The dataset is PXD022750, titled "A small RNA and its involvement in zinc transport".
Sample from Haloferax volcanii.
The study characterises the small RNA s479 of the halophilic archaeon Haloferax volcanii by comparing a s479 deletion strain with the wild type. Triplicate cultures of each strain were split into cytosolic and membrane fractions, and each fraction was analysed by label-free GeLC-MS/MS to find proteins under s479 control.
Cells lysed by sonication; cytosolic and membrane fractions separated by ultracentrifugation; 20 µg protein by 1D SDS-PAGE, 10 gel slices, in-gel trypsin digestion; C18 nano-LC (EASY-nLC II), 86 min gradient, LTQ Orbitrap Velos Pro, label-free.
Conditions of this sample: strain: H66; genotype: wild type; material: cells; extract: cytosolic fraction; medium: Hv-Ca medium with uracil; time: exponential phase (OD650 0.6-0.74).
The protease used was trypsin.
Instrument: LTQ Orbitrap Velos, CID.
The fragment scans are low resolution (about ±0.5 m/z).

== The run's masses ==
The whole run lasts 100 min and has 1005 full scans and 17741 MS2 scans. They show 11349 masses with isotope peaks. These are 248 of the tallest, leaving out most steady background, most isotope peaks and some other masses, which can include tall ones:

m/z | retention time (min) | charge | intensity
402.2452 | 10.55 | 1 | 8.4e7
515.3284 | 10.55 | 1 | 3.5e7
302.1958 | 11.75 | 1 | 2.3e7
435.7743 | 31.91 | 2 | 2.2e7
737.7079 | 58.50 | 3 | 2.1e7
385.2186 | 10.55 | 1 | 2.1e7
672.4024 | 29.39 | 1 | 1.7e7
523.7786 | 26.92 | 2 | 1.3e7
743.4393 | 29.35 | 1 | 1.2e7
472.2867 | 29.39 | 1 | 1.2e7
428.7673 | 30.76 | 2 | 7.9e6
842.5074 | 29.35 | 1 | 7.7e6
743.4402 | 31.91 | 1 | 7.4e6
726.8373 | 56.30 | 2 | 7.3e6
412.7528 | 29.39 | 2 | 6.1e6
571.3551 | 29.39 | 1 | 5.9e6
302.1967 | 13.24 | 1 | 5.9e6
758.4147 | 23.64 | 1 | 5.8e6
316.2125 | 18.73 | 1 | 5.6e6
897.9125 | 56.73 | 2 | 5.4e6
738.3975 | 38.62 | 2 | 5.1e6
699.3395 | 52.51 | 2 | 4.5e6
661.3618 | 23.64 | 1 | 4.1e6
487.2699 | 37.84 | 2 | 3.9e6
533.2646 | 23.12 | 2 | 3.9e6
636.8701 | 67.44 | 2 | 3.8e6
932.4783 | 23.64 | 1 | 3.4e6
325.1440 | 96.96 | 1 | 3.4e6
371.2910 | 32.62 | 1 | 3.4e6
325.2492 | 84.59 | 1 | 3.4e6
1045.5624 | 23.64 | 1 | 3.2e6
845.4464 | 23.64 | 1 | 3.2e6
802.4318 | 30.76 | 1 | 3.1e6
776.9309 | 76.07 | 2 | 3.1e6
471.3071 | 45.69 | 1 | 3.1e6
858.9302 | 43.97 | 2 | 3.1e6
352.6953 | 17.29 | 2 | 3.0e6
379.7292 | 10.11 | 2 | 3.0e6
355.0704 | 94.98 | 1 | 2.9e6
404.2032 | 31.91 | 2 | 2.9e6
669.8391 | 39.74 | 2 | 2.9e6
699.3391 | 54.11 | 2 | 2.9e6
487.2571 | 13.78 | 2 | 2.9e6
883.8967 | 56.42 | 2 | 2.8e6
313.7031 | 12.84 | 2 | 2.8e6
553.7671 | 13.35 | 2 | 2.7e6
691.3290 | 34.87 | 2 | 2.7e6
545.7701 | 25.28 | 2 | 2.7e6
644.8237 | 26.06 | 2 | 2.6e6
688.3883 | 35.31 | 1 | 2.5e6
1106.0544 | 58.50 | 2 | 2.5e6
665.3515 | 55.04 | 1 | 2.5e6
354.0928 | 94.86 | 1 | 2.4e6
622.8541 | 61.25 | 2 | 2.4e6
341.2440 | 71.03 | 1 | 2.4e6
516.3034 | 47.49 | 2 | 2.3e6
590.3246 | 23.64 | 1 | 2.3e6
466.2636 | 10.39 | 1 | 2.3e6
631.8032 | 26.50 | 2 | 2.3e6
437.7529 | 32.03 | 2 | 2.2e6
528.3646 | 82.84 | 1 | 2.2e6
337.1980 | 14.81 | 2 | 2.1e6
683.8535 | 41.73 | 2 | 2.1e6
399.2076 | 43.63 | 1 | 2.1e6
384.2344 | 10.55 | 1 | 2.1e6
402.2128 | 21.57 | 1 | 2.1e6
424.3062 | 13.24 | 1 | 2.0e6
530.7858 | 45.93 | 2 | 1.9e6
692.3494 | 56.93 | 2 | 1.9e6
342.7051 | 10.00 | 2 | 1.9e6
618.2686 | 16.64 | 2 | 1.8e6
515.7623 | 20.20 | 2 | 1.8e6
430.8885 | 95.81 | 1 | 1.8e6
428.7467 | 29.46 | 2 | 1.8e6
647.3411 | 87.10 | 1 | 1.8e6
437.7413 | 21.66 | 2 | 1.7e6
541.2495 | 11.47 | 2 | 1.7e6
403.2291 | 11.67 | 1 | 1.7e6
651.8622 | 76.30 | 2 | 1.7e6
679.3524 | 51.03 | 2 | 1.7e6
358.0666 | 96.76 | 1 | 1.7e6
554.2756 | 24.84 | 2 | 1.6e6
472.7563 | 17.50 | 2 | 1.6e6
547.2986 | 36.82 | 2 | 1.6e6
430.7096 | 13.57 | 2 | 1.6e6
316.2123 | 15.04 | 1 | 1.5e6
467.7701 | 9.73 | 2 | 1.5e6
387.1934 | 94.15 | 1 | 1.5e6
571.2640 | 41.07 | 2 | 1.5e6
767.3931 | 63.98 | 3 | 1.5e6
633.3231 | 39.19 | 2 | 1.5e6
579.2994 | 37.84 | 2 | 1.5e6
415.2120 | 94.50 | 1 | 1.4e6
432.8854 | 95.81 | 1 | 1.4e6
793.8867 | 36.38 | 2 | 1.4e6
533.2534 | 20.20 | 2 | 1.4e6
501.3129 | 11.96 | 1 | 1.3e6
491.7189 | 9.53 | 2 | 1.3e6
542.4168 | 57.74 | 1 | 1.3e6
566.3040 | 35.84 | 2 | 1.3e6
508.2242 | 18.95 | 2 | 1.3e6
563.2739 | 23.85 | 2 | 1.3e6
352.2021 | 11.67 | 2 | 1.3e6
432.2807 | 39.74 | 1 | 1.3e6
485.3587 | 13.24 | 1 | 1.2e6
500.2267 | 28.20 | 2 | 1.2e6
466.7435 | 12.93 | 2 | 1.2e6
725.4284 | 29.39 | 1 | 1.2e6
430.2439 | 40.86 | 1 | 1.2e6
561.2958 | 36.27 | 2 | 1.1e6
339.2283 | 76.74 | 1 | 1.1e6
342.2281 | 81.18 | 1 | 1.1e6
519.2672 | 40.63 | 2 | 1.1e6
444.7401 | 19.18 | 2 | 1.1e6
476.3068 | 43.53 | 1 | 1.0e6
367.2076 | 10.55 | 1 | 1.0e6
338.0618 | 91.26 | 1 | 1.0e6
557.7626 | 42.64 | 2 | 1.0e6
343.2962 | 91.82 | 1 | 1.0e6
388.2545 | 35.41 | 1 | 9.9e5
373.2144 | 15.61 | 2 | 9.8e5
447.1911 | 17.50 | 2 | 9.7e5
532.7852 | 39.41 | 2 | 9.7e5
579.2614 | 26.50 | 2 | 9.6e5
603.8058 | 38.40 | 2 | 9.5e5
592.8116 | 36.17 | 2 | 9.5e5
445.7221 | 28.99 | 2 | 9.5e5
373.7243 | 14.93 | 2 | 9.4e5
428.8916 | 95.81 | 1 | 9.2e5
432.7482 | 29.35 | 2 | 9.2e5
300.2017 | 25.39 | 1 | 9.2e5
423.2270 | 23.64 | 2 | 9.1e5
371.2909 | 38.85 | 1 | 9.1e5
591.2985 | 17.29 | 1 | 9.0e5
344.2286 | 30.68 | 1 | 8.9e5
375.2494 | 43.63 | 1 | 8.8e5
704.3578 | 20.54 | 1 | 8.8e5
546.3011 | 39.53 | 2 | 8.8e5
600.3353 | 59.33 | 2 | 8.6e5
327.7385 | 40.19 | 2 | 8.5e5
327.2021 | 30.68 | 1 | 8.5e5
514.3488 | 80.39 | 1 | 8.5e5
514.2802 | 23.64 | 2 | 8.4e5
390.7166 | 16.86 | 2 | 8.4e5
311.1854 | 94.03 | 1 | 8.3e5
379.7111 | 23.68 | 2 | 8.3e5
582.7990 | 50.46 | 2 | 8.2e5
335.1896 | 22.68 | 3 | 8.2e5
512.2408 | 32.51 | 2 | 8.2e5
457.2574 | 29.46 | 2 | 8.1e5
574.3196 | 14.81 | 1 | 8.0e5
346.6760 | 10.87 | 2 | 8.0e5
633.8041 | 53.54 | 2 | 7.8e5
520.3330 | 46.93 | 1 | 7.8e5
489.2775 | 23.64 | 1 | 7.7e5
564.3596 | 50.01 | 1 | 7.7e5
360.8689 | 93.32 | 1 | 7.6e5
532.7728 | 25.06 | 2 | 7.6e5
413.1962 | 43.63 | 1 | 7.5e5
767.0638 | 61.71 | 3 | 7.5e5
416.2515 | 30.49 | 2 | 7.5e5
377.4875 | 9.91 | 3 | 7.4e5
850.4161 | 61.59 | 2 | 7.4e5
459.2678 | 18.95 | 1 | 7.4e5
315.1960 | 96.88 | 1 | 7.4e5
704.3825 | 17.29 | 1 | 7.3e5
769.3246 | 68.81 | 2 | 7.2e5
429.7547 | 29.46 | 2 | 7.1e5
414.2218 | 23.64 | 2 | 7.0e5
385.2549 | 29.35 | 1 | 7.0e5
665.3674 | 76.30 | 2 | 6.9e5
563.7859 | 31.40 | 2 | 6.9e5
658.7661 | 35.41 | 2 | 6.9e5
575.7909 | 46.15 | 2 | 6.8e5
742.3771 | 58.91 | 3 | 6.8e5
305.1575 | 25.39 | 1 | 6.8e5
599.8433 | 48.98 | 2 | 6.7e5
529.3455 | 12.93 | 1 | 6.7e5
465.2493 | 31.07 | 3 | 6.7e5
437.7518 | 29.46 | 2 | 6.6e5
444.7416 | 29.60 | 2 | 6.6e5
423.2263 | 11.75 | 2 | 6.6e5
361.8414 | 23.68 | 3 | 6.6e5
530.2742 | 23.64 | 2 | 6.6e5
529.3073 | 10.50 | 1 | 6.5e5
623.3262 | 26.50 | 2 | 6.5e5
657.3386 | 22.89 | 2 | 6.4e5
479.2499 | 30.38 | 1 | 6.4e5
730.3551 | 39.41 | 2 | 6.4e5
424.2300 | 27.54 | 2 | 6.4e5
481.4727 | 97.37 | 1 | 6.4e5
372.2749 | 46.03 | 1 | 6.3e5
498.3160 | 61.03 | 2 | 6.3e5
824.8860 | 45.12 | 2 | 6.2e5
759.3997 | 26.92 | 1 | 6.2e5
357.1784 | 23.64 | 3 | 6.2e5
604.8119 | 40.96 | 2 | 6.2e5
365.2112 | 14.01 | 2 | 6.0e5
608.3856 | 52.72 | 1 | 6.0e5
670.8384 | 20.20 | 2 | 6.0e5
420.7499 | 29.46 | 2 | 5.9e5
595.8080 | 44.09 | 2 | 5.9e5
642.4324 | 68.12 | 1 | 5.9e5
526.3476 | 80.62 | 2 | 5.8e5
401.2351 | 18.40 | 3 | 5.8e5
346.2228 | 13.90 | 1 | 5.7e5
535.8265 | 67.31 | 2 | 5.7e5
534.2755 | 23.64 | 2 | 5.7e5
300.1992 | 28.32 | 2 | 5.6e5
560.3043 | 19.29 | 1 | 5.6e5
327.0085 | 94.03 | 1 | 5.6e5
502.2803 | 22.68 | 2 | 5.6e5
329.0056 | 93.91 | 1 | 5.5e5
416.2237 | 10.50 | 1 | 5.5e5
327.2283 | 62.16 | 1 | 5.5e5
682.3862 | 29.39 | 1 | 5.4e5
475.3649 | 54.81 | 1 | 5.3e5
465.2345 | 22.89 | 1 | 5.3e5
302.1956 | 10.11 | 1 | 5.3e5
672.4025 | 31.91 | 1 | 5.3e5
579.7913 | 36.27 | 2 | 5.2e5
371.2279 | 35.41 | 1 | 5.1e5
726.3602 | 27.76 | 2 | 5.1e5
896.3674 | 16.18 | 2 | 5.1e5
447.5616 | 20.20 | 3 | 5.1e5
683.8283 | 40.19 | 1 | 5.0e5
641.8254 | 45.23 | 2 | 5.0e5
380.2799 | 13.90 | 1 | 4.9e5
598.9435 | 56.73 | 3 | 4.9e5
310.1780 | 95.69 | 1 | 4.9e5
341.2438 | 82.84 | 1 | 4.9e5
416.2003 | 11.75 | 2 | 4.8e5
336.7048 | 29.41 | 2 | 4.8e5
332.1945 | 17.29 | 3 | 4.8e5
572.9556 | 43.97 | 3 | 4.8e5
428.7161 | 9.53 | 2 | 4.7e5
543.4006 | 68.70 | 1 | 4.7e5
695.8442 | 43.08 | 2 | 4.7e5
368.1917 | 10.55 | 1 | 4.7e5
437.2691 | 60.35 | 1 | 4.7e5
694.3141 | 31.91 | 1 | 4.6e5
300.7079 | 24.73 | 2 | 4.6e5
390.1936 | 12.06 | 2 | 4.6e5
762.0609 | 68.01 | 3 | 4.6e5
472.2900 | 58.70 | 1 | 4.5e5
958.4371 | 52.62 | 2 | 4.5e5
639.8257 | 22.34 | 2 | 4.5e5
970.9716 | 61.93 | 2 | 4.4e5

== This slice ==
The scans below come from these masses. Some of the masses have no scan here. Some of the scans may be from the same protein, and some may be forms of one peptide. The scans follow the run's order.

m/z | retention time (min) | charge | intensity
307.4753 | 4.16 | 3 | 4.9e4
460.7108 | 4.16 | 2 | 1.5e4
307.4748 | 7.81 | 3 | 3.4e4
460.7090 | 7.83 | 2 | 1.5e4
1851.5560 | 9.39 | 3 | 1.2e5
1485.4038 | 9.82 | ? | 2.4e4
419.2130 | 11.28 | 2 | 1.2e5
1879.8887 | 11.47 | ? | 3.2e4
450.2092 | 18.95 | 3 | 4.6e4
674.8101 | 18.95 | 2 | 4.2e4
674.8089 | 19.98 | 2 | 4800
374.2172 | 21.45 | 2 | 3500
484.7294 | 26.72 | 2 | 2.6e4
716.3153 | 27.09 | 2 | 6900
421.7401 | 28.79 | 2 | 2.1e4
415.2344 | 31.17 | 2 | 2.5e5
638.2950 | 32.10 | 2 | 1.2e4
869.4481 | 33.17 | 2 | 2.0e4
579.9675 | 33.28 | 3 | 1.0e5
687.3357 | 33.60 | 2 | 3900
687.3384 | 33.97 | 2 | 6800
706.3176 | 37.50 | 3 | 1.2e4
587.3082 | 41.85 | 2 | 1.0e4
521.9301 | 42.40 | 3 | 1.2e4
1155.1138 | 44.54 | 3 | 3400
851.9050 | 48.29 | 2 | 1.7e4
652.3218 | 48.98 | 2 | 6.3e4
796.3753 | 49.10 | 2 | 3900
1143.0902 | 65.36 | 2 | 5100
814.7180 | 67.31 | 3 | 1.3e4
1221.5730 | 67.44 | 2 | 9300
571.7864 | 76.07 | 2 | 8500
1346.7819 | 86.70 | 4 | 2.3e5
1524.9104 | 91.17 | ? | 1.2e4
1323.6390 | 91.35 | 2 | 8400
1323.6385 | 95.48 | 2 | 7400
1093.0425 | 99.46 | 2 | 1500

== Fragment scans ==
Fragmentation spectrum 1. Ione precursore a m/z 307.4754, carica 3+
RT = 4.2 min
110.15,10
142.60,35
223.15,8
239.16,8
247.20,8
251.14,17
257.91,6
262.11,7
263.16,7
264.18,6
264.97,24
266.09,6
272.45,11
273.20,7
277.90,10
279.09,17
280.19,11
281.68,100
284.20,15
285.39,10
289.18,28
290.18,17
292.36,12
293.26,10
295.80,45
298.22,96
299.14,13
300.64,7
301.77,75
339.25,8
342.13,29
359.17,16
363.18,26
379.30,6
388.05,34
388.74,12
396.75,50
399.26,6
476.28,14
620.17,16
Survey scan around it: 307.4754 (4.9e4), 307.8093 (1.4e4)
Peak identities: y2 = 284.20; y2(2+) = 142.60; y3 = 399.26; y4(2+) = 281.68; y5(2+) = 339.25; y6(2+) = 396.75; y6(3+) = 264.97; b3 = 359.17; b6(2+) = 388.05; b3-NH3 = 342.13; parent-H2O(3+) = 301.77; immonium H = 110.15
Possible sequences: {"KDDYDHK": 0.99}

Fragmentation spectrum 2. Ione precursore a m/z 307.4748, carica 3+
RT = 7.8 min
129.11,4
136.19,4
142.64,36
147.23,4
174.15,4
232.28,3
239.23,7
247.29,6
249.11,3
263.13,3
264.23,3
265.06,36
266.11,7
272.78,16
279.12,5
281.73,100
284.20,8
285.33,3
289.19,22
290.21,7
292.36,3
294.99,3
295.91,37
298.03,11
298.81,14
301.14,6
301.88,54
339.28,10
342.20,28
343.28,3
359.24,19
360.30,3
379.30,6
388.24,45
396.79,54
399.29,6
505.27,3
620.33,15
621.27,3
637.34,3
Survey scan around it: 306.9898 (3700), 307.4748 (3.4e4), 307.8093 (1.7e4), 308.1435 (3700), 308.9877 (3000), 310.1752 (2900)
Same precursor as scan 1, but 4 min later. Recurring here: scan 1's b3, y2, y2(2+), y3, y4(2+), y5(2+), y6(2+) and y6(3+).
Peak identities: y1 = 147.23; y2 = 284.20; y2(2+) = 142.64; y3 = 399.29; y4(2+) = 281.73; y5(2+) = 339.28; y6(2+) = 396.79; y6(3+) = 265.06; b3 = 359.24; b5 = 637.34; y4-H2O(2+) = 272.78; b3-NH3 = 342.20; b5-NH3 = 620.33; parent-H2O(3+) = 301.88; immonium Y = 136.19; b3 13C = 360.30; b5-NH3 13C = 621.27
Possible sequences: {"KDDYDHK": 0.99}

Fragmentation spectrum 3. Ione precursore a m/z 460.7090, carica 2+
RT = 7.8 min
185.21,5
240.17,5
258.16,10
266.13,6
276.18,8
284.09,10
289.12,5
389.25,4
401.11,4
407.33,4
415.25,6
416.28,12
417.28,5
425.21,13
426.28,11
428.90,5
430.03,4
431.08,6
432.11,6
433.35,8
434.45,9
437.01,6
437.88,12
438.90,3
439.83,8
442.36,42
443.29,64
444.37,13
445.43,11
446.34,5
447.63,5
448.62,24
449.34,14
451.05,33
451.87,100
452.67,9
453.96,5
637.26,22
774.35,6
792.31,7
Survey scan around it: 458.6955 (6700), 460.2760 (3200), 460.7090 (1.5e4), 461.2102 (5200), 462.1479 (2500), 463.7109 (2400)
Peak identities: y2 = 284.09; y6 = 792.31; b5 = 637.26; y2-H2O = 266.13; parent-H2O(2+) = 451.87
Possible sequences: {"KDDYDHK": 0.85, "anything else": 0.15}

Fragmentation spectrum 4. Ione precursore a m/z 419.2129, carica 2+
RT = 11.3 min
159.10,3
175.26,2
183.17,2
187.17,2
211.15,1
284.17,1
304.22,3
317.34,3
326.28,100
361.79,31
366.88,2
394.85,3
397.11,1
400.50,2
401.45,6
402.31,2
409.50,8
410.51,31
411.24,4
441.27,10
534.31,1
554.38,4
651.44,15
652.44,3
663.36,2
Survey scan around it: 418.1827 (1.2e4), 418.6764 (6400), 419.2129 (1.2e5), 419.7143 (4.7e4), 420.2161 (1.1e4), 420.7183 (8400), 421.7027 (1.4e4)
Peak identities: y2 = 304.22; y3 = 441.27; y4 = 554.38; y5 = 651.44; y5(2+) = 326.28; y6(2+) = 361.79; b2 = 187.17; b3 = 284.17; b5 = 534.31; b6 = 663.36; y5-H2O(2+) = 317.34; a2 = 159.10; parent-H2O(2+) = 410.51; y5 13C = 652.44
Possible sequences: {"DAPLHER": 0.99}

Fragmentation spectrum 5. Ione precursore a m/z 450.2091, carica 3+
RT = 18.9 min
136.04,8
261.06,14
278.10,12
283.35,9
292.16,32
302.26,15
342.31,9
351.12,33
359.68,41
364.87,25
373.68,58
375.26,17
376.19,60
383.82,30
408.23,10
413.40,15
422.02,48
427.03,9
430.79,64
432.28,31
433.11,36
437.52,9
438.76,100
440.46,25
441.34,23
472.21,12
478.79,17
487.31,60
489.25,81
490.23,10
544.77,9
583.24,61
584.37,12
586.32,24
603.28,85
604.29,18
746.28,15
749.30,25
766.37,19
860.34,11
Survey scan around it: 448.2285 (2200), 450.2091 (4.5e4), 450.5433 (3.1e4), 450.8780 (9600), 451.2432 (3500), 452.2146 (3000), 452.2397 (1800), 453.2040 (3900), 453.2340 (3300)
Peak identities: y2 = 261.06; y3 = 376.19; y4 = 489.25; y5 = 603.28; y5(2+) = 302.26; y6 = 766.37; y6(2+) = 383.82; b5 = 583.24; b5(2+) = 292.16; b6 = 746.28; b6(2+) = 373.68; b7 = 860.34; b7(2+) = 430.79; b8(2+) = 487.31; b9(2+) = 544.77; y4-NH3 = 472.21; y5-NH3 = 586.32; y6-NH3 = 749.30; b5-H2O(2+) = 283.35; b6-H2O(2+) = 364.87; immonium Y = 136.04; y4 13C = 490.23; b5 13C = 584.37; y5 13C = 604.29
Possible sequences: {"SHTEQYNLDNK": 0.99}

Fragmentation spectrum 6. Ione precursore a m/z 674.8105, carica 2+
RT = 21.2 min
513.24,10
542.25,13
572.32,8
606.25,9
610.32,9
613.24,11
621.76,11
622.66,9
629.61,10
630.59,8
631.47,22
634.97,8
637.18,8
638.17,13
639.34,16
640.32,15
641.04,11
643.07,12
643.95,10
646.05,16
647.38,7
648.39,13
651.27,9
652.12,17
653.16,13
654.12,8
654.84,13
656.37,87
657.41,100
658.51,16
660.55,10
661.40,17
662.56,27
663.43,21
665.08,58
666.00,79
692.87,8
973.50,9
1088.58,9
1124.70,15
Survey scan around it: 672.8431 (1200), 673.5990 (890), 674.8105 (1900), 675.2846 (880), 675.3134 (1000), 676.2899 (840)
Peak identities: y9 = 1124.70; y10(2+) = 631.47; b8 = 973.50; b9 = 1088.58; parent-H2O(2+) = 666.00
Possible sequences: {"SHTEQYNLDNK": 0.90}

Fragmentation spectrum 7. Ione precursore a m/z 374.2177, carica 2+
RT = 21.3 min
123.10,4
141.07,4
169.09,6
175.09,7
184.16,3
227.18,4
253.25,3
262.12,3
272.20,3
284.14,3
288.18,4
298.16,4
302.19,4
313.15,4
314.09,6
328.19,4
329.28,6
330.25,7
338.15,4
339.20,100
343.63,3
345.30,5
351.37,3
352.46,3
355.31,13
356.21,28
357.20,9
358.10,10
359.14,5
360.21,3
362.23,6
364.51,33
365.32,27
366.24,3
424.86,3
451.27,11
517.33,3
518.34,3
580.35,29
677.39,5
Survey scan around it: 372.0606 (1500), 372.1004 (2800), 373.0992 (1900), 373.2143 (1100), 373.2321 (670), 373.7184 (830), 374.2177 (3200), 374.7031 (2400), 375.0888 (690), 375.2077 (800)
Peak identities: no assignments
Possible sequences: unassigned

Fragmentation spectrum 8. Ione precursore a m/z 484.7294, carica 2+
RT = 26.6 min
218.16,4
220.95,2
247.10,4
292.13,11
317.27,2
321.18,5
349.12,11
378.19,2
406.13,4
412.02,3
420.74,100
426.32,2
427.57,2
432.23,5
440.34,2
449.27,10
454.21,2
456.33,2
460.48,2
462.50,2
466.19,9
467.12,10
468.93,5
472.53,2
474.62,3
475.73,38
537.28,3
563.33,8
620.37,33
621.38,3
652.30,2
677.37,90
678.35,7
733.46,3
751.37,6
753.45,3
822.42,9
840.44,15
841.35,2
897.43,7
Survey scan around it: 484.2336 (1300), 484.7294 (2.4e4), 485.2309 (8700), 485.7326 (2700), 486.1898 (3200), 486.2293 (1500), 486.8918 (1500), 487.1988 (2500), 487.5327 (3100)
Peak identities: y2 = 218.16; y3 = 317.27; y4 = 432.23; y5 = 563.33; y6 = 620.37; y7 = 677.37; y8 = 840.44; y8(2+) = 420.74; y9 = 897.43; y9(2+) = 449.27; b3 = 292.13; b4 = 349.12; b5 = 406.13; b6 = 537.28; b7 = 652.30; b8 = 751.37; b9 = 822.42; b8-H2O = 733.46; a4 = 321.18; parent-H2O(2+) = 475.73; y6 13C = 621.38; y7 13C = 678.35; y8 13C = 841.35
Possible sequences: {"AGYGGMDVAK": 0.99}

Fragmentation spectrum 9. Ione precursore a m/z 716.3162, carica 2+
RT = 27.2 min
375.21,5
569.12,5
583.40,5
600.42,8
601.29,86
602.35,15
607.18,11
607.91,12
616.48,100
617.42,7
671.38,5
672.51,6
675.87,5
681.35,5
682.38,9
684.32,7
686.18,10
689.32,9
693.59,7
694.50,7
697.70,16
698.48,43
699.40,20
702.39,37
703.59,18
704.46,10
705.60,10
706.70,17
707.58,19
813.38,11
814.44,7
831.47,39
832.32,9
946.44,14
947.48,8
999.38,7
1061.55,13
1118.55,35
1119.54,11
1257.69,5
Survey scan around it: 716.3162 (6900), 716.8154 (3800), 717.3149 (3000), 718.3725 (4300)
Peak identities: y3 = 375.21; y6 = 702.39; y7 = 831.47; y8 = 946.44; y9 = 1061.55; y10 = 1118.55; y11(2+) = 616.48; b12 = 1257.69; y6-H2O = 684.32; b8-H2O = 813.38; b6 or y5 = 601.29; parent-H2O(2+) = 707.58; y6 13C = 703.59; y7 13C = 832.32; y8 13C = 947.48; y10 13C = 1119.54
Possible sequences: {"AELGDDETPEAER": 0.99}

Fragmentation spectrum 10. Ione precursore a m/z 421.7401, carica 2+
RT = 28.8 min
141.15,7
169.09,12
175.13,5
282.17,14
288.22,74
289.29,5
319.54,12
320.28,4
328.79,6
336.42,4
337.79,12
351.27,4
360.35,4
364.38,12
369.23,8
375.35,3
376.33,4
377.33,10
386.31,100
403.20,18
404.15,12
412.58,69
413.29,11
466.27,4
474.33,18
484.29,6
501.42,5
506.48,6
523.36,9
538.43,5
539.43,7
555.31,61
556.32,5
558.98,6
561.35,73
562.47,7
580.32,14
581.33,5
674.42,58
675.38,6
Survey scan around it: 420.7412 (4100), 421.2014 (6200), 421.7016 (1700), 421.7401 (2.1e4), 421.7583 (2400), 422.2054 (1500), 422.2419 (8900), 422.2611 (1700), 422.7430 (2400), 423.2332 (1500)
Peak identities: y1 = 175.13; y2 = 288.22; y3 = 403.20; y4 = 474.33; y5 = 561.35; y6 = 674.42; y6(2+) = 337.79; y7(2+) = 386.31; b2 = 169.09; b3 = 282.17; b4 = 369.23; b6 = 555.31; y7-H2O(2+) = 377.33; b4-H2O = 351.27; a2 = 141.15; parent-H2O(2+) = 412.58; b6 13C = 556.32; y5 13C = 562.47; y6 13C = 675.38
Possible sequences: {"APLSADLR": 0.98}

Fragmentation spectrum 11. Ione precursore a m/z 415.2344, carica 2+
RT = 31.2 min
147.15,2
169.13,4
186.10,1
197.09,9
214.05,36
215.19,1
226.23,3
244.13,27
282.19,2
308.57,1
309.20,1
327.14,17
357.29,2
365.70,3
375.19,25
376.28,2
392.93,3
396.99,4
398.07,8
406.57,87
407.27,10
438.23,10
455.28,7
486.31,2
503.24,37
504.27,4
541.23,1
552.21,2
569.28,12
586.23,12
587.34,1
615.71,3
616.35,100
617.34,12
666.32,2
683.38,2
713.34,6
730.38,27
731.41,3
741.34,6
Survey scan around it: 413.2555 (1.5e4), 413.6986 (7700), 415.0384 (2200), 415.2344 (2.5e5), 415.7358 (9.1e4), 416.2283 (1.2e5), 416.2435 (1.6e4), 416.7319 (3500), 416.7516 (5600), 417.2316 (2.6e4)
Peak identities: y1 = 147.15; y2 = 244.13; y3 = 375.19; y4 = 503.24; y5 = 616.35; y6 = 730.38; y6(2+) = 365.70; b2 = 214.05; b3 = 327.14; b4 = 455.28; b5 = 586.23; b6 = 683.38; y2-H2O = 226.23; y6-NH3 = 713.34; b2-NH3 = 197.09; b3-H2O = 309.20; b4-NH3 = 438.23; b5-NH3 = 569.28; b6-NH3 = 666.32; a2 = 186.10; parent-H2O(2+) = 406.57; y3 13C = 376.28; y4 13C = 504.27; b5 13C = 587.34; y5 13C = 617.34; y6 13C = 731.41
Possible sequences: {"VNLQMPK": 0.99}

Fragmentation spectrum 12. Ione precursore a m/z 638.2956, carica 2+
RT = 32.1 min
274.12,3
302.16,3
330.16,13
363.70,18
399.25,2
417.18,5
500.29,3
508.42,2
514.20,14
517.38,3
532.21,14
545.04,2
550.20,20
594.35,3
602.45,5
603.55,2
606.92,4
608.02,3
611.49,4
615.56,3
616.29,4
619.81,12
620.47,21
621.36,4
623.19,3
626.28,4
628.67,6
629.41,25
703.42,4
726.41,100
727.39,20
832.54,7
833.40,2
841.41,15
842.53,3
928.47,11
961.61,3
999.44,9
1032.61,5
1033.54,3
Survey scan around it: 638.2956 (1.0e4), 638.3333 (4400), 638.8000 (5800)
Peak identities: y2 = 274.12; y6 = 726.41; y6(2+) = 363.70; y7 = 841.41; y8 = 928.47; y9 = 999.44; y9(2+) = 500.29; b5 = 550.20; y4-H2O = 514.20; b3-H2O = 330.16; b4-H2O = 417.18; y4 or b5-H2O = 532.21; y6 13C = 727.39; y7 13C = 842.53
Possible sequences: {"EFASDPPEEVR": 0.99}

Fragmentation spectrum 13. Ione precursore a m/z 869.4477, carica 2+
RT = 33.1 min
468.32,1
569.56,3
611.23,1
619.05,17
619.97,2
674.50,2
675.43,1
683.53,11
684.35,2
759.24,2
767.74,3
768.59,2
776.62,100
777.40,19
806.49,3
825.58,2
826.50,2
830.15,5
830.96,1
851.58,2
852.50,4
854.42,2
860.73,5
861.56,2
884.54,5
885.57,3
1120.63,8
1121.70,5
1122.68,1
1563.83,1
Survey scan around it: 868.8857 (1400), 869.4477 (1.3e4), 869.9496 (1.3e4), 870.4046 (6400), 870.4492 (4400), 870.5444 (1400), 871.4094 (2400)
Peak identities: y8 = 884.54; y10(2+) = 569.56; y11(2+) = 619.05; y12(2+) = 683.53; y14(2+) = 776.62; b8 = 854.42; b15 = 1563.83; y10-NH3 = 1120.63; parent-H2O(2+) = 860.73; y8 13C = 885.57; y10-NH3 13C = 1121.70
Possible sequences: {"ADGEEVPRPLQASNVR": 0.99}

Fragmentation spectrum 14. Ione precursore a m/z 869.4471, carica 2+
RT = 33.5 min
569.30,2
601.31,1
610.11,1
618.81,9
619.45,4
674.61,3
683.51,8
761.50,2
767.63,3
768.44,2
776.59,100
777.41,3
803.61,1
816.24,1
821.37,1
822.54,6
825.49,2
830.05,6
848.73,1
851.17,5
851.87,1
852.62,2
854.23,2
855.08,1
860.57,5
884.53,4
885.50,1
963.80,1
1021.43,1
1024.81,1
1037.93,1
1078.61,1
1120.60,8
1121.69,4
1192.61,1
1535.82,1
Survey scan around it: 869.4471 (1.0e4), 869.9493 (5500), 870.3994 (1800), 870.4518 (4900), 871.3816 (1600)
Same precursor as scan 13 and at about the same time. Shared peaks include scan 13's y8, y10(2+), y11(2+), y12(2+) and y14(2+).
Peak identities: y8 = 884.53; y10(2+) = 569.30; y11(2+) = 618.81; y12(2+) = 683.51; y14(2+) = 776.59; y10-NH3 = 1120.60; y14-H2O(2+) = 767.63; parent-H2O(2+) = 860.57; y8 13C = 885.50; y10-NH3 13C = 1121.69
Possible sequences: {"ADGEEVPRPLQASNVR": 0.90}

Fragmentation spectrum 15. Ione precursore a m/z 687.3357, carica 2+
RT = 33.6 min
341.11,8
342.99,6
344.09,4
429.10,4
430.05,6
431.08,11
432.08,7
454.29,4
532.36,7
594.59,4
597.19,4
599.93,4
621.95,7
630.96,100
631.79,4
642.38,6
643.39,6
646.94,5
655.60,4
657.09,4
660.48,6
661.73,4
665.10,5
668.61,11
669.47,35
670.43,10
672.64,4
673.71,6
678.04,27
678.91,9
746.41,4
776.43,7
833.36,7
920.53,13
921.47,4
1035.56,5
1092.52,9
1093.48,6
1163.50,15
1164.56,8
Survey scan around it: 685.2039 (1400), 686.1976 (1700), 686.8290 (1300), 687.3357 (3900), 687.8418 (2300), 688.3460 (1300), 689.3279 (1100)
Peak identities: y6 = 532.36; y8 = 776.43; y9 = 833.36; y10 = 920.53; y11 = 1035.56; y12 = 1092.52; y13 = 1163.50; y14(2+) = 630.96; b5 = 454.29; parent-H2O(2+) = 678.04; y10 13C = 921.47; y12 13C = 1093.48; y13 13C = 1164.56
Possible sequences: {"IPAGDSGPFGPSSGK": 0.99}

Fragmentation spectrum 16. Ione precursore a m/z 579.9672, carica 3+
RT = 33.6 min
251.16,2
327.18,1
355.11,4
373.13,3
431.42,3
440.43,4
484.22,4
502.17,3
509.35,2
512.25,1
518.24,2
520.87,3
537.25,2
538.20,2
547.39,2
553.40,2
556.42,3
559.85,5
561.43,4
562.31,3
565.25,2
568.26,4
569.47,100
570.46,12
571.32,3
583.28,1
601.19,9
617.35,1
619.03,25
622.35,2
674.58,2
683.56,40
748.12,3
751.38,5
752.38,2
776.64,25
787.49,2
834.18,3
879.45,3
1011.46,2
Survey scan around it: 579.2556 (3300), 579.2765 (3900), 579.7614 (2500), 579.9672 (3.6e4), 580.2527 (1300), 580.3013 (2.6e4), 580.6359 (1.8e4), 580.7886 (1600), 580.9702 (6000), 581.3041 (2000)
The same neutral mass as scan 14, at another charge and at about the same time. Recurring here: scan 14's y10(2+), y11(2+), y12(2+) and y14(2+).
Peak identities: y7 = 787.49; y9(2+) = 520.87; y10(2+) = 569.47; y11(2+) = 619.03; y12(2+) = 683.56; y13(2+) = 748.12; y14(2+) = 776.64; y15(2+) = 834.18; b4 = 373.13; b5 = 502.17; b6 = 601.19; b4-H2O = 355.11; b5-H2O = 484.22
Possible sequences: {"ADGEEVPRPLQASNVR": 0.99}

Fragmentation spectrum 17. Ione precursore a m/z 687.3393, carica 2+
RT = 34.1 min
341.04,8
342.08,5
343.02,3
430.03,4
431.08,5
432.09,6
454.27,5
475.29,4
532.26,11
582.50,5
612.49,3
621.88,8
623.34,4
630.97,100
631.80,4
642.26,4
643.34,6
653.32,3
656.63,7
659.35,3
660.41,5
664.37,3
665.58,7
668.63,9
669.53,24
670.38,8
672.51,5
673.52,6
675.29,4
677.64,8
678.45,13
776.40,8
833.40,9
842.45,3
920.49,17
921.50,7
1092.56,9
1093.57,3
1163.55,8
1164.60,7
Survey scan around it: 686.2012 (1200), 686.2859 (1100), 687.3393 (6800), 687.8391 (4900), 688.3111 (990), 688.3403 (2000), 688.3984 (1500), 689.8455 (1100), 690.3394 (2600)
Same precursor as scan 15 and at about the same time. Shared peaks include scan 15's b5, y6, y8, y9, y10, y12, y13 and y14(2+).
Peak identities: y5 = 475.29; y6 = 532.26; y8 = 776.40; y9 = 833.40; y10 = 920.49; y12 = 1092.56; y13 = 1163.55; y13(2+) = 582.50; y14(2+) = 630.97; b5 = 454.27; b9 = 842.45; y14-H2O(2+) = 621.88; parent-H2O(2+) = 678.45; y10 13C = 921.50; y12 13C = 1093.57; y13 13C = 1164.60
Possible sequences: {"IPAGDSGPFGPSSGK": 0.99}

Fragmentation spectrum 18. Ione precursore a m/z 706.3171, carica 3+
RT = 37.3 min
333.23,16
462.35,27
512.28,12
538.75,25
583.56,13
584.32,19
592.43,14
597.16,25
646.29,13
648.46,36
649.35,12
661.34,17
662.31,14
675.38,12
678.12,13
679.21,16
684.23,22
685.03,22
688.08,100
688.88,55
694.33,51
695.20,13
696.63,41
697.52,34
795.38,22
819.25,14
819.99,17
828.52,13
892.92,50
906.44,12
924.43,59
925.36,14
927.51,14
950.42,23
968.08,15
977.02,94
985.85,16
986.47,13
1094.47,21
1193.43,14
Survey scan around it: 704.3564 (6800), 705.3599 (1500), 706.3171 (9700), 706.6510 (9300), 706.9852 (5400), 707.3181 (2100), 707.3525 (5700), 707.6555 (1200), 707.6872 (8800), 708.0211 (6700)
Peak identities: y3 = 333.23; y4 = 462.35; y6 = 648.46; y7 = 795.38; y8 = 924.43; y9(2+) = 512.28; y11(2+) = 584.32; y13(2+) = 684.23; b9 = 950.42; b11 = 1094.47; b12 = 1193.43; b12(2+) = 597.16; b16(2+) = 828.52; b17(2+) = 892.92; b19(2+) = 985.85; y8-H2O = 906.44; y13-H2O(2+) = 675.38; b6-NH3 = 646.29; b11-H2O(2+) = 538.75; b18-H2O(2+) = 927.51; b19-H2O(2+) = 977.02; y6 13C = 649.35; y8 13C = 925.36
Possible sequences: {"ATQSQM(+15.99)SAESGVEM(+15.99)SVESVK": 0.90}

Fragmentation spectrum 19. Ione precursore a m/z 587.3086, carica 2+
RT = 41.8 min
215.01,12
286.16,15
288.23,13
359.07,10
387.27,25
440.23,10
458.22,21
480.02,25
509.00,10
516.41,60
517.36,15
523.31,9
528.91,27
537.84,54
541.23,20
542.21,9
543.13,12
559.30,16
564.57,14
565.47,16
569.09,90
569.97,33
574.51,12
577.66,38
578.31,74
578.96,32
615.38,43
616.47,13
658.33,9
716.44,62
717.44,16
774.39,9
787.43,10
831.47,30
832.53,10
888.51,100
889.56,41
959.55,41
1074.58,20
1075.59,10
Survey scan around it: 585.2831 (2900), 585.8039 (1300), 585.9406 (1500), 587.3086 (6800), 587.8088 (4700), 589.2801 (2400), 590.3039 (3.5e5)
Peak identities: y2 = 288.23; y3 = 387.27; y4 = 516.41; y5 = 615.38; y6 = 716.44; y6(2+) = 359.07; y7 = 831.47; y8 = 888.51; y9 = 959.55; y10 = 1074.58; y10(2+) = 537.84; b2 = 215.01; b3 = 286.16; b5 = 458.22; b6 = 559.30; b7 = 658.33; b8 = 787.43; y10-H2O(2+) = 528.91; b5-H2O = 440.23; b6-H2O = 541.23; parent-H2O(2+) = 578.31; y4 13C = 517.36; y5 13C = 616.47; y6 13C = 717.44; y7 13C = 832.53; y8 13C = 889.56; y10 13C = 1075.59
Possible sequences: {"VN(+0.98)AGDTVEVLR": 0.99}

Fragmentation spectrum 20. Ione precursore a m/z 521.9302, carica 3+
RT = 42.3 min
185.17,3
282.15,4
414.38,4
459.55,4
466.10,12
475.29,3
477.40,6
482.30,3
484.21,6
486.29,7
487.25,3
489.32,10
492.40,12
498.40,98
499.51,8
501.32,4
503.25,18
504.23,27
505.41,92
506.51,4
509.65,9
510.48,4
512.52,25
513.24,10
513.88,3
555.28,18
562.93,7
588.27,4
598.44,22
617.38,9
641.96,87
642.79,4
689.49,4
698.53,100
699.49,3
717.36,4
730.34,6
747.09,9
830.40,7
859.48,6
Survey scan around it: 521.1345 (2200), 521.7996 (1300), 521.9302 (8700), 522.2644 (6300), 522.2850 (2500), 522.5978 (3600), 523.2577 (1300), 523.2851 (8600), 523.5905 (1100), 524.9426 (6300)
Compared with scan 10, this peptide measures about 721.30 Da heavier. Recurring here: scan 10's b3 and b6. Shifted by that mass, divided by the ion's charge: that scan's y6(2+) to 698.53 (y12(2+) here), y7(2+) to 747.09 (y13(2+) here).
Peak identities: y4 = 482.30; y8(2+) = 505.41; y9(2+) = 562.93; y10(2+) = 598.44; y11(2+) = 641.96; y12(2+) = 698.53; y12(3+) = 466.10; y13(2+) = 747.09; y13(3+) = 498.40; b3 = 282.15; b6 = 555.28; b9(2+) = 477.40; y13-H2O(3+) = 492.40
Possible sequences: {"APLSADLREEYGSR": 0.99}

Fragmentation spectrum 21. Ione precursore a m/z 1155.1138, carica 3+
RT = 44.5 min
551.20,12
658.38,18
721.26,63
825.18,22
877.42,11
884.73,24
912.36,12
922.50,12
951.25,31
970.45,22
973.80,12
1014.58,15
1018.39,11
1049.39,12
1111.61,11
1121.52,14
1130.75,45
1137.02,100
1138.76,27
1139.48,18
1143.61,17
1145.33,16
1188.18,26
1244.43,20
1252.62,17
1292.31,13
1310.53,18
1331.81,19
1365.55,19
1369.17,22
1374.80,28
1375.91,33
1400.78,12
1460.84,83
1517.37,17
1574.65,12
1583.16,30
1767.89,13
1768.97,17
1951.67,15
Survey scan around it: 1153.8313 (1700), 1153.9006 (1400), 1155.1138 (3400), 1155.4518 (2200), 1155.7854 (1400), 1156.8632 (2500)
Peak identities: y5 = 658.38; y12(2+) = 721.26; y16(2+) = 951.25; y19(2+) = 1130.75; y20(2+) = 1188.18; y21(2+) = 1252.62; y23(2+) = 1374.80; y25(2+) = 1460.84; y8-NH3 = 970.45; y15-H2O(2+) = 877.42; y19-H2O(2+) = 1121.52; y23-H2O(2+) = 1365.55
Possible sequences: {"LADDEGDEDEDEDDEDESPLNEEAEEERPK": 0.90}

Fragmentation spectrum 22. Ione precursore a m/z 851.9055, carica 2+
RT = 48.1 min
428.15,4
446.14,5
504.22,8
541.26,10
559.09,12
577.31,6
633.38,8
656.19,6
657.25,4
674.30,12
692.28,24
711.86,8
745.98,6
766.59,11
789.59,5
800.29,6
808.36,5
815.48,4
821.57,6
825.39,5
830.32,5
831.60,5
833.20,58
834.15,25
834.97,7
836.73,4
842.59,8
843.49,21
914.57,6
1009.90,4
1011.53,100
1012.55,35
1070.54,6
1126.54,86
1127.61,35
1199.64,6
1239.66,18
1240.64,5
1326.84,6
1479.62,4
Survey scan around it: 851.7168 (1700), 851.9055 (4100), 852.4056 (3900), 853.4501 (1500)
Peak identities: y4 = 504.22; y5 = 633.38; y7 = 843.49; y8 = 914.57; y9 = 1011.53; y10 = 1126.54; y11 = 1239.66; y12 = 1326.84; y15(2+) = 808.36; b6 = 577.31; b7 = 692.28; b11 = 1070.54; b12 = 1199.64; y7-H2O = 825.39; b5-H2O = 446.14; b7-H2O = 674.30; y9 13C = 1012.55; y10 13C = 1127.61; y11 13C = 1240.64
Possible sequences: {"SSDSSIDPAPIELEDK": 0.99}

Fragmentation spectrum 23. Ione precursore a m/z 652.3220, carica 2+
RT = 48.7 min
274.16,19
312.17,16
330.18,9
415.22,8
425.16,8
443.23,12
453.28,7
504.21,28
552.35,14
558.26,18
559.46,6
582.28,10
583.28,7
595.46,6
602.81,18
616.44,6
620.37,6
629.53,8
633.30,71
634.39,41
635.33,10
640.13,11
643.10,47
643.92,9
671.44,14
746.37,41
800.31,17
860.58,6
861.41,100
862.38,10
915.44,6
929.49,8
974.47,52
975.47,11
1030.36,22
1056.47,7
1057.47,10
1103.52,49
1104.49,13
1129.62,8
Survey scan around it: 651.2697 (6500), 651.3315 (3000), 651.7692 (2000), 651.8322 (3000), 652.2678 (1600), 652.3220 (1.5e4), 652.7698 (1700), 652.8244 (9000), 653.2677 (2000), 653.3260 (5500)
Peak identities: y2 = 274.16; y4 = 504.21; y5 = 633.30; y6 = 746.37; y7 = 861.41; y8 = 974.47; y9 = 1103.52; y9(2+) = 552.35; y10(2+) = 602.81; b3 = 330.18; b4 = 443.23; b5 = 558.26; b6 = 671.44; b7 = 800.31; b8 = 915.44; b9 = 1030.36; b10 = 1129.62; b3-H2O = 312.17; b4-H2O = 425.16; a4 = 415.22; parent-H2O(2+) = 643.10; b5 13C = 559.46; y7 13C = 862.38; y8 13C = 975.47; y9 13C = 1104.49
Possible sequences: {"VTELDLEDDVR": 0.99}

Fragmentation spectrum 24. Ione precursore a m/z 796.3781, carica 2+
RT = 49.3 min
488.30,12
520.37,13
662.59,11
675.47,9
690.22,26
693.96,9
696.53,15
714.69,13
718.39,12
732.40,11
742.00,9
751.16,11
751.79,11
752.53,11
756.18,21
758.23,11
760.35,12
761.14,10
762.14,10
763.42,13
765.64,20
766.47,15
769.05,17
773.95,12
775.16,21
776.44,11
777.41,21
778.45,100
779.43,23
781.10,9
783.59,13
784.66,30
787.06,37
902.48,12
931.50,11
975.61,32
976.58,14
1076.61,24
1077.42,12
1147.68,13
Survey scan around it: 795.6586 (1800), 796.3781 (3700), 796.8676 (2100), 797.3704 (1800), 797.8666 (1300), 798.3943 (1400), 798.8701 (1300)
Peak identities: y6 = 690.22; y9 = 975.61; y10 = 1076.61; y11 = 1147.68; y13(2+) = 696.53; b9 = 902.48; y4 or a5 = 488.30; parent-H2O(2+) = 787.06; y9 13C = 976.58; y10 13C = 1077.42
Possible sequences: {"ISEDATGDLSDLEAR": 0.90}

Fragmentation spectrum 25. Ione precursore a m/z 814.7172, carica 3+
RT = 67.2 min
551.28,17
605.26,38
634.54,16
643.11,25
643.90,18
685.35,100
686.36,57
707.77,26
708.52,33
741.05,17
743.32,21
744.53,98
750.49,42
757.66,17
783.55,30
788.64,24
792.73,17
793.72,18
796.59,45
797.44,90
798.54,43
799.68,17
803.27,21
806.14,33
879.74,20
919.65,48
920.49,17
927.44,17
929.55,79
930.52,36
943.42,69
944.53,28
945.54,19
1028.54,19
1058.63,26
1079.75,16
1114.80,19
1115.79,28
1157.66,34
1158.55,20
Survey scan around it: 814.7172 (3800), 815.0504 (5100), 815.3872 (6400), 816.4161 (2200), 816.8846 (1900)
Peak identities: y6 = 685.35; y8 = 929.55; y9 = 1028.54; y13(2+) = 750.49; y16(2+) = 919.65; b5 = 605.26; b8 = 943.42; b9 = 1058.63; b13(2+) = 757.66; b15(2+) = 879.74; b14-H2O(2+) = 806.14; b11-H2O(2+) or y11-H2O(2+) = 634.54; y10 or b10 = 1157.66; y6 13C = 686.36; y8 13C = 930.52; b8 13C = 944.53
Possible sequences: {"FNLDDPQIDVQEVDEPDLNAR": 0.90}

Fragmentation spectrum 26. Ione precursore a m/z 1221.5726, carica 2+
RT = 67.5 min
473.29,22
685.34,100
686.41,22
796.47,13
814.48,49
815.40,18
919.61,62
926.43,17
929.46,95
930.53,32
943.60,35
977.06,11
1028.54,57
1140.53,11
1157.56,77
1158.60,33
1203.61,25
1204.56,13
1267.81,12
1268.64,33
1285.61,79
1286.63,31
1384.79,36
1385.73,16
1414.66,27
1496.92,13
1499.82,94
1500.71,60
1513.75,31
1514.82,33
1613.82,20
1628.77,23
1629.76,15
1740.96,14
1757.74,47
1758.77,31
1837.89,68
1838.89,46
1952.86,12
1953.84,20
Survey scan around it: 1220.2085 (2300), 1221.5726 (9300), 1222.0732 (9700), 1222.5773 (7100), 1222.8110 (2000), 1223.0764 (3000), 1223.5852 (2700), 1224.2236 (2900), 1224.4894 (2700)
The same neutral mass as scan 25, in a different charge state and at about the same time. Recurring here: scan 25's b8, y6, y8, y9 and y16(2+).
Peak identities: y4 = 473.29; y6 = 685.34; y7 = 814.48; y8 = 929.46; y9 = 1028.54; y10 = 1157.56; y11 = 1285.61; y12 = 1384.79; y13 = 1499.82; y15 = 1740.96; y16 = 1837.89; y16(2+) = 919.61; y17(2+) = 977.06; b8 = 943.60; b12 = 1414.66; b13 = 1513.75; b14 = 1628.77; b15 = 1757.74; y7-H2O = 796.47; b8-NH3 = 926.43; b10-NH3 or y10-NH3 = 1140.53; b11-NH3 or y11-NH3 = 1268.64; y17 or b17-NH3 = 1952.86; y6 13C = 686.41; y7 13C = 815.40; y8 13C = 930.53; y10 13C = 1158.60; y11 13C = 1286.63; y12 13C = 1385.73; y13 13C = 1500.71; b13 13C = 1514.82; b14 13C = 1629.76; b15 13C = 1758.77; y16 13C = 1838.89
Possible sequences: {"FNLDDPQIDVQEVDEPDLNAR": 0.99}

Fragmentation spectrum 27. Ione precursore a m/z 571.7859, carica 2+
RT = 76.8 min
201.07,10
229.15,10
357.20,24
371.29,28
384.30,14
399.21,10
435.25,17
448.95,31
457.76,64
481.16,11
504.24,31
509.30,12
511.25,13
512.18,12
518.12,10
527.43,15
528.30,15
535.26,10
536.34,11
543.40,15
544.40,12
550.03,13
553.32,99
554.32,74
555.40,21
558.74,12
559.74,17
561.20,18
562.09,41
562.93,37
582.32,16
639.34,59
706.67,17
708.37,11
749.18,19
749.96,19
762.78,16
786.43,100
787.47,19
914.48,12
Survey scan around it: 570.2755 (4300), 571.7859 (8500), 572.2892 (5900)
Peak identities: y3 = 435.25; y4 = 582.32; y5 = 639.34; y6 = 786.43; y7 = 914.48; y7(2+) = 457.76; b2 = 229.15; b3 = 357.20; b4 = 504.24; b5 = 561.20; b6 = 708.37; a2 = 201.07; y6 13C = 787.47
Possible sequences: {"DLQFGFM(+15.99)LR": 0.99}

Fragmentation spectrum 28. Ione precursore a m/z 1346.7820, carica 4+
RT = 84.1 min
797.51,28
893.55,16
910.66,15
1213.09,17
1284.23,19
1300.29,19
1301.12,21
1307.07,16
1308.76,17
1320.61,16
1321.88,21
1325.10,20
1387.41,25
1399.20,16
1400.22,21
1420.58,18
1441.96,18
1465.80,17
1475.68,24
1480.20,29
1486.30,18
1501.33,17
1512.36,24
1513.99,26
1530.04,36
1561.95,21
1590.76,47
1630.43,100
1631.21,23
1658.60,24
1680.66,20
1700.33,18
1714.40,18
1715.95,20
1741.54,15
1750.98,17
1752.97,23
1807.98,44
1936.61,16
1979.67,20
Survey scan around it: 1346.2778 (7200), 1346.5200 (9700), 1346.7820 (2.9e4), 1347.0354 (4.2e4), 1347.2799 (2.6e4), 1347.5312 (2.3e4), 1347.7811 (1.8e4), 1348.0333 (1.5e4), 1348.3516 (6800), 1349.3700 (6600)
Peak identities: no assignments
Possible sequences: not identified

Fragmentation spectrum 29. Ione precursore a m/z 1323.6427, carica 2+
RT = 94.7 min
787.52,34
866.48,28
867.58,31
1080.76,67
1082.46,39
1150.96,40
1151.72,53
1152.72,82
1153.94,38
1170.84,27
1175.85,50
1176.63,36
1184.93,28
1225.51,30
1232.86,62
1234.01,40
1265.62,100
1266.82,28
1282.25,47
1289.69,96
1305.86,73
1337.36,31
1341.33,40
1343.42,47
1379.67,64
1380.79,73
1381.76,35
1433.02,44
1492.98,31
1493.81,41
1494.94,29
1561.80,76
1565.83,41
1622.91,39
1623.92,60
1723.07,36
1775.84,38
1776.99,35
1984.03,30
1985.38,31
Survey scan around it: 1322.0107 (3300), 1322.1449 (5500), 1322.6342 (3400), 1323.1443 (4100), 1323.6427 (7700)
Peak identities: y7 = 787.52; y11 = 1175.85; y12 = 1232.86; y14 = 1433.02; y15 = 1561.80; y17 = 1775.84; y12 13C = 1234.01; y17 13C = 1776.99
Possible sequences: {"LDEGDELVDVEVTGGESDLVIGTER": 0.90}

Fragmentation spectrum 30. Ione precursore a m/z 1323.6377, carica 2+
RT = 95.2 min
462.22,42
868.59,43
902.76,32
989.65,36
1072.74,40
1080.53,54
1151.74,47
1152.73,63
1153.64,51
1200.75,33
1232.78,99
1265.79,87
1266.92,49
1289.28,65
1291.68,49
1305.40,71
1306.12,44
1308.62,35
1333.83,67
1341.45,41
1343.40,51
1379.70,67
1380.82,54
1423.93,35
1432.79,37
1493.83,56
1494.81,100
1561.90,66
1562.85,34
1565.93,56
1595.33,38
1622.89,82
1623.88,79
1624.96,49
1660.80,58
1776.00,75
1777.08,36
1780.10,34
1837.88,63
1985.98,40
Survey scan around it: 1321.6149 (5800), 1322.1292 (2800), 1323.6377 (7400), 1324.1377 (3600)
Same precursor as scan 29 and at about the same time. Recurring here: that scan's y12, y14, y15 and y17.
Peak identities: y4 = 462.22; y8 = 902.76; y9 = 989.65; y12 = 1232.78; y13 = 1333.83; y14 = 1432.79; y15 = 1561.90; y16 = 1660.80; y17 = 1776.00; y15 13C = 1562.85; y17 13C = 1777.08
Possible sequences: {"LDEGDELVDVEVTGGESDLVIGTER": 0.90}

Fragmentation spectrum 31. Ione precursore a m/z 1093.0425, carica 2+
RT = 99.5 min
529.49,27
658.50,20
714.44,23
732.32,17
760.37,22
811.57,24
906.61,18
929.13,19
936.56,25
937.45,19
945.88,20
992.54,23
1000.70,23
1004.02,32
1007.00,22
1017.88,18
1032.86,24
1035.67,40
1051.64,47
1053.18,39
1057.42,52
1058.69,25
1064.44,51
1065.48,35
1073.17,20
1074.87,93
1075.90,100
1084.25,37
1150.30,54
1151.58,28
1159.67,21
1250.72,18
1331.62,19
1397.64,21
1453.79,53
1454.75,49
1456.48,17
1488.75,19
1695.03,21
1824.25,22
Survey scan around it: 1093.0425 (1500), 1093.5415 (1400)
Peak identities: y9 = 1051.64; y13 = 1453.79; y16 = 1695.03; b7 = 732.32; b10 = 1035.67; b7-H2O = 714.44; b9 or y8 = 936.56; parent-H2O(2+) = 1084.25; y13 13C = 1454.75
Possible sequences: {"TPYEAGIGFVVDLDTEFVGR": 0.90}

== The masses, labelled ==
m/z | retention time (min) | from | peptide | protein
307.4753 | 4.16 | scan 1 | KDDYDHK | Cytochrome bc complex cytochrome b subunit (A0A558G1D6)
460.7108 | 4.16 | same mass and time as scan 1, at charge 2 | KDDYDHK | Cytochrome bc complex cytochrome b subunit (A0A558G1D6)
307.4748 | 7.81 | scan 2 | KDDYDHK | Cytochrome bc complex cytochrome b subunit (A0A558G1D6)
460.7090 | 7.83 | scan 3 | KDDYDHK | Cytochrome bc complex cytochrome b subunit (A0A558G1D6)
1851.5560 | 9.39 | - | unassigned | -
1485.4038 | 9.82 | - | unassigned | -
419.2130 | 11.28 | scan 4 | DAPLHER | rpl24
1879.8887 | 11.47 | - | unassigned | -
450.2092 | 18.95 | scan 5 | SHTEQYNLDNK | Cytochrome bc complex cytochrome b subunit (A0A558G1D6)
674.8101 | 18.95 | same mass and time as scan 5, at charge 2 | SHTEQYNLDNK | Cytochrome bc complex cytochrome b subunit (A0A558G1D6)
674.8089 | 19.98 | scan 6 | SHTEQYNLDNK | Cytochrome bc complex cytochrome b subunit (A0A558G1D6)
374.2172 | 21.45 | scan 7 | unassigned | -
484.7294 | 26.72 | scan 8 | AGYGGMDVAK | rps3
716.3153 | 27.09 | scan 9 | AELGDDETPEAER | Uncharacterized protein (A0A558GAF0)
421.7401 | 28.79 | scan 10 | APLSADLR | rpl24
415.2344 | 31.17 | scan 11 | VNLQMPK | Cytochrome bc complex cytochrome b subunit (A0A558G1D6)
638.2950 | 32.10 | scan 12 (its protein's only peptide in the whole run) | EFASDPPEEVR | CinA family protein (A0A8T5CNJ8) (rests on one peptide)
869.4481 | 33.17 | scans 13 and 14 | ADGEEVPRPLQASNVR | rpl24
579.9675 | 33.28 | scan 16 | ADGEEVPRPLQASNVR | rpl24
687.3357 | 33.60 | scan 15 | IPAGDSGPFGPSSGK | Uncharacterized protein (A0A558GAF0)
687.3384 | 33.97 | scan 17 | IPAGDSGPFGPSSGK | Uncharacterized protein (A0A558GAF0)
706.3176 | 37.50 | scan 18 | ATQSQM(+15.99)SAESGVEM(+15.99)SVESVK | Glycine zipper family protein (A0A8T5C5V1)
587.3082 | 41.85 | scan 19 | VN(+0.98)AGDTVEVLR | rpl24
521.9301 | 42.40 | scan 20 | APLSADLREEYGSR | rpl24
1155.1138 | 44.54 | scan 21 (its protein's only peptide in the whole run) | LADDEGDEDEDEDDEDESPLNEEAEEERPK | Phosphohydrolase (A0A8T5CRG0) (rests on one peptide)
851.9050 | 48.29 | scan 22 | SSDSSIDPAPIELEDK | Glycine zipper family protein (A0A8T5C5V1)
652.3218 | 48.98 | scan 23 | VTELDLEDDVR | rpl24
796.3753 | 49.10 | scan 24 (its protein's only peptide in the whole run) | ISEDATGDLSDLEAR | siroheme decarboxylase (A0A8T5C053) (rests on one peptide)
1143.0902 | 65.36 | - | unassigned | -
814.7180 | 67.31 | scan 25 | FNLDDPQIDVQEVDEPDLNAR | rps3
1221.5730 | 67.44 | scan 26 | FNLDDPQIDVQEVDEPDLNAR | rps3
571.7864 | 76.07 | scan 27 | DLQFGFM(+15.99)LR | Cytochrome bc complex cytochrome b subunit (A0A558G1D6)
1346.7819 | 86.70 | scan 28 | unassigned | -
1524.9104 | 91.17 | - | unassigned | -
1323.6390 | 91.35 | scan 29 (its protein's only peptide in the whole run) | LDEGDELVDVEVTGGESDLVIGTER | gyrA (rests on one peptide)
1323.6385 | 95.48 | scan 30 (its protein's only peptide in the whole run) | LDEGDELVDVEVTGGESDLVIGTER | gyrA (rests on one peptide)
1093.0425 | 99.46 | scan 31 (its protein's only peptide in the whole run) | TPYEAGIGFVVDLDTEFVGR | gcvT (rests on one peptide)

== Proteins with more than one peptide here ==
- Scans 1, 2, 3, 5, 6, 11 and 27: 4 peptides of Cytochrome bc complex cytochrome b subunit (FQA18_17555, A0A558G1D6). These scans cover residues 6-12, 54-71 and 124-132 of its 264 residues.
- Scans 4, 10, 13, 14, 16, 19, 20 and 23: 6 peptides of Large ribosomal subunit protein uL24 (rpl24, A0A558GB52). These scans cover residues 14-20, 26-39, 43-53 and 83-109 of its 118 residues.
- Scans 8, 25 and 26: 2 peptides of Small ribosomal subunit protein uS3 (rps3, A0A8T5CAT6). These scans cover residues 28-37 and 73-93 of its 304 residues.
- Scans 9, 15 and 17: 2 peptides of Uncharacterized protein (FQA18_10330, A0A558GAF0). These scans cover residues 2-14 and 50-64 of its 192 residues.
- Scans 18 and 22: 2 peptides of Glycine zipper family protein (JK351_18780, A0A8T5C5V1). These scans cover residues 37-52 and 89-108 of its 292 residues.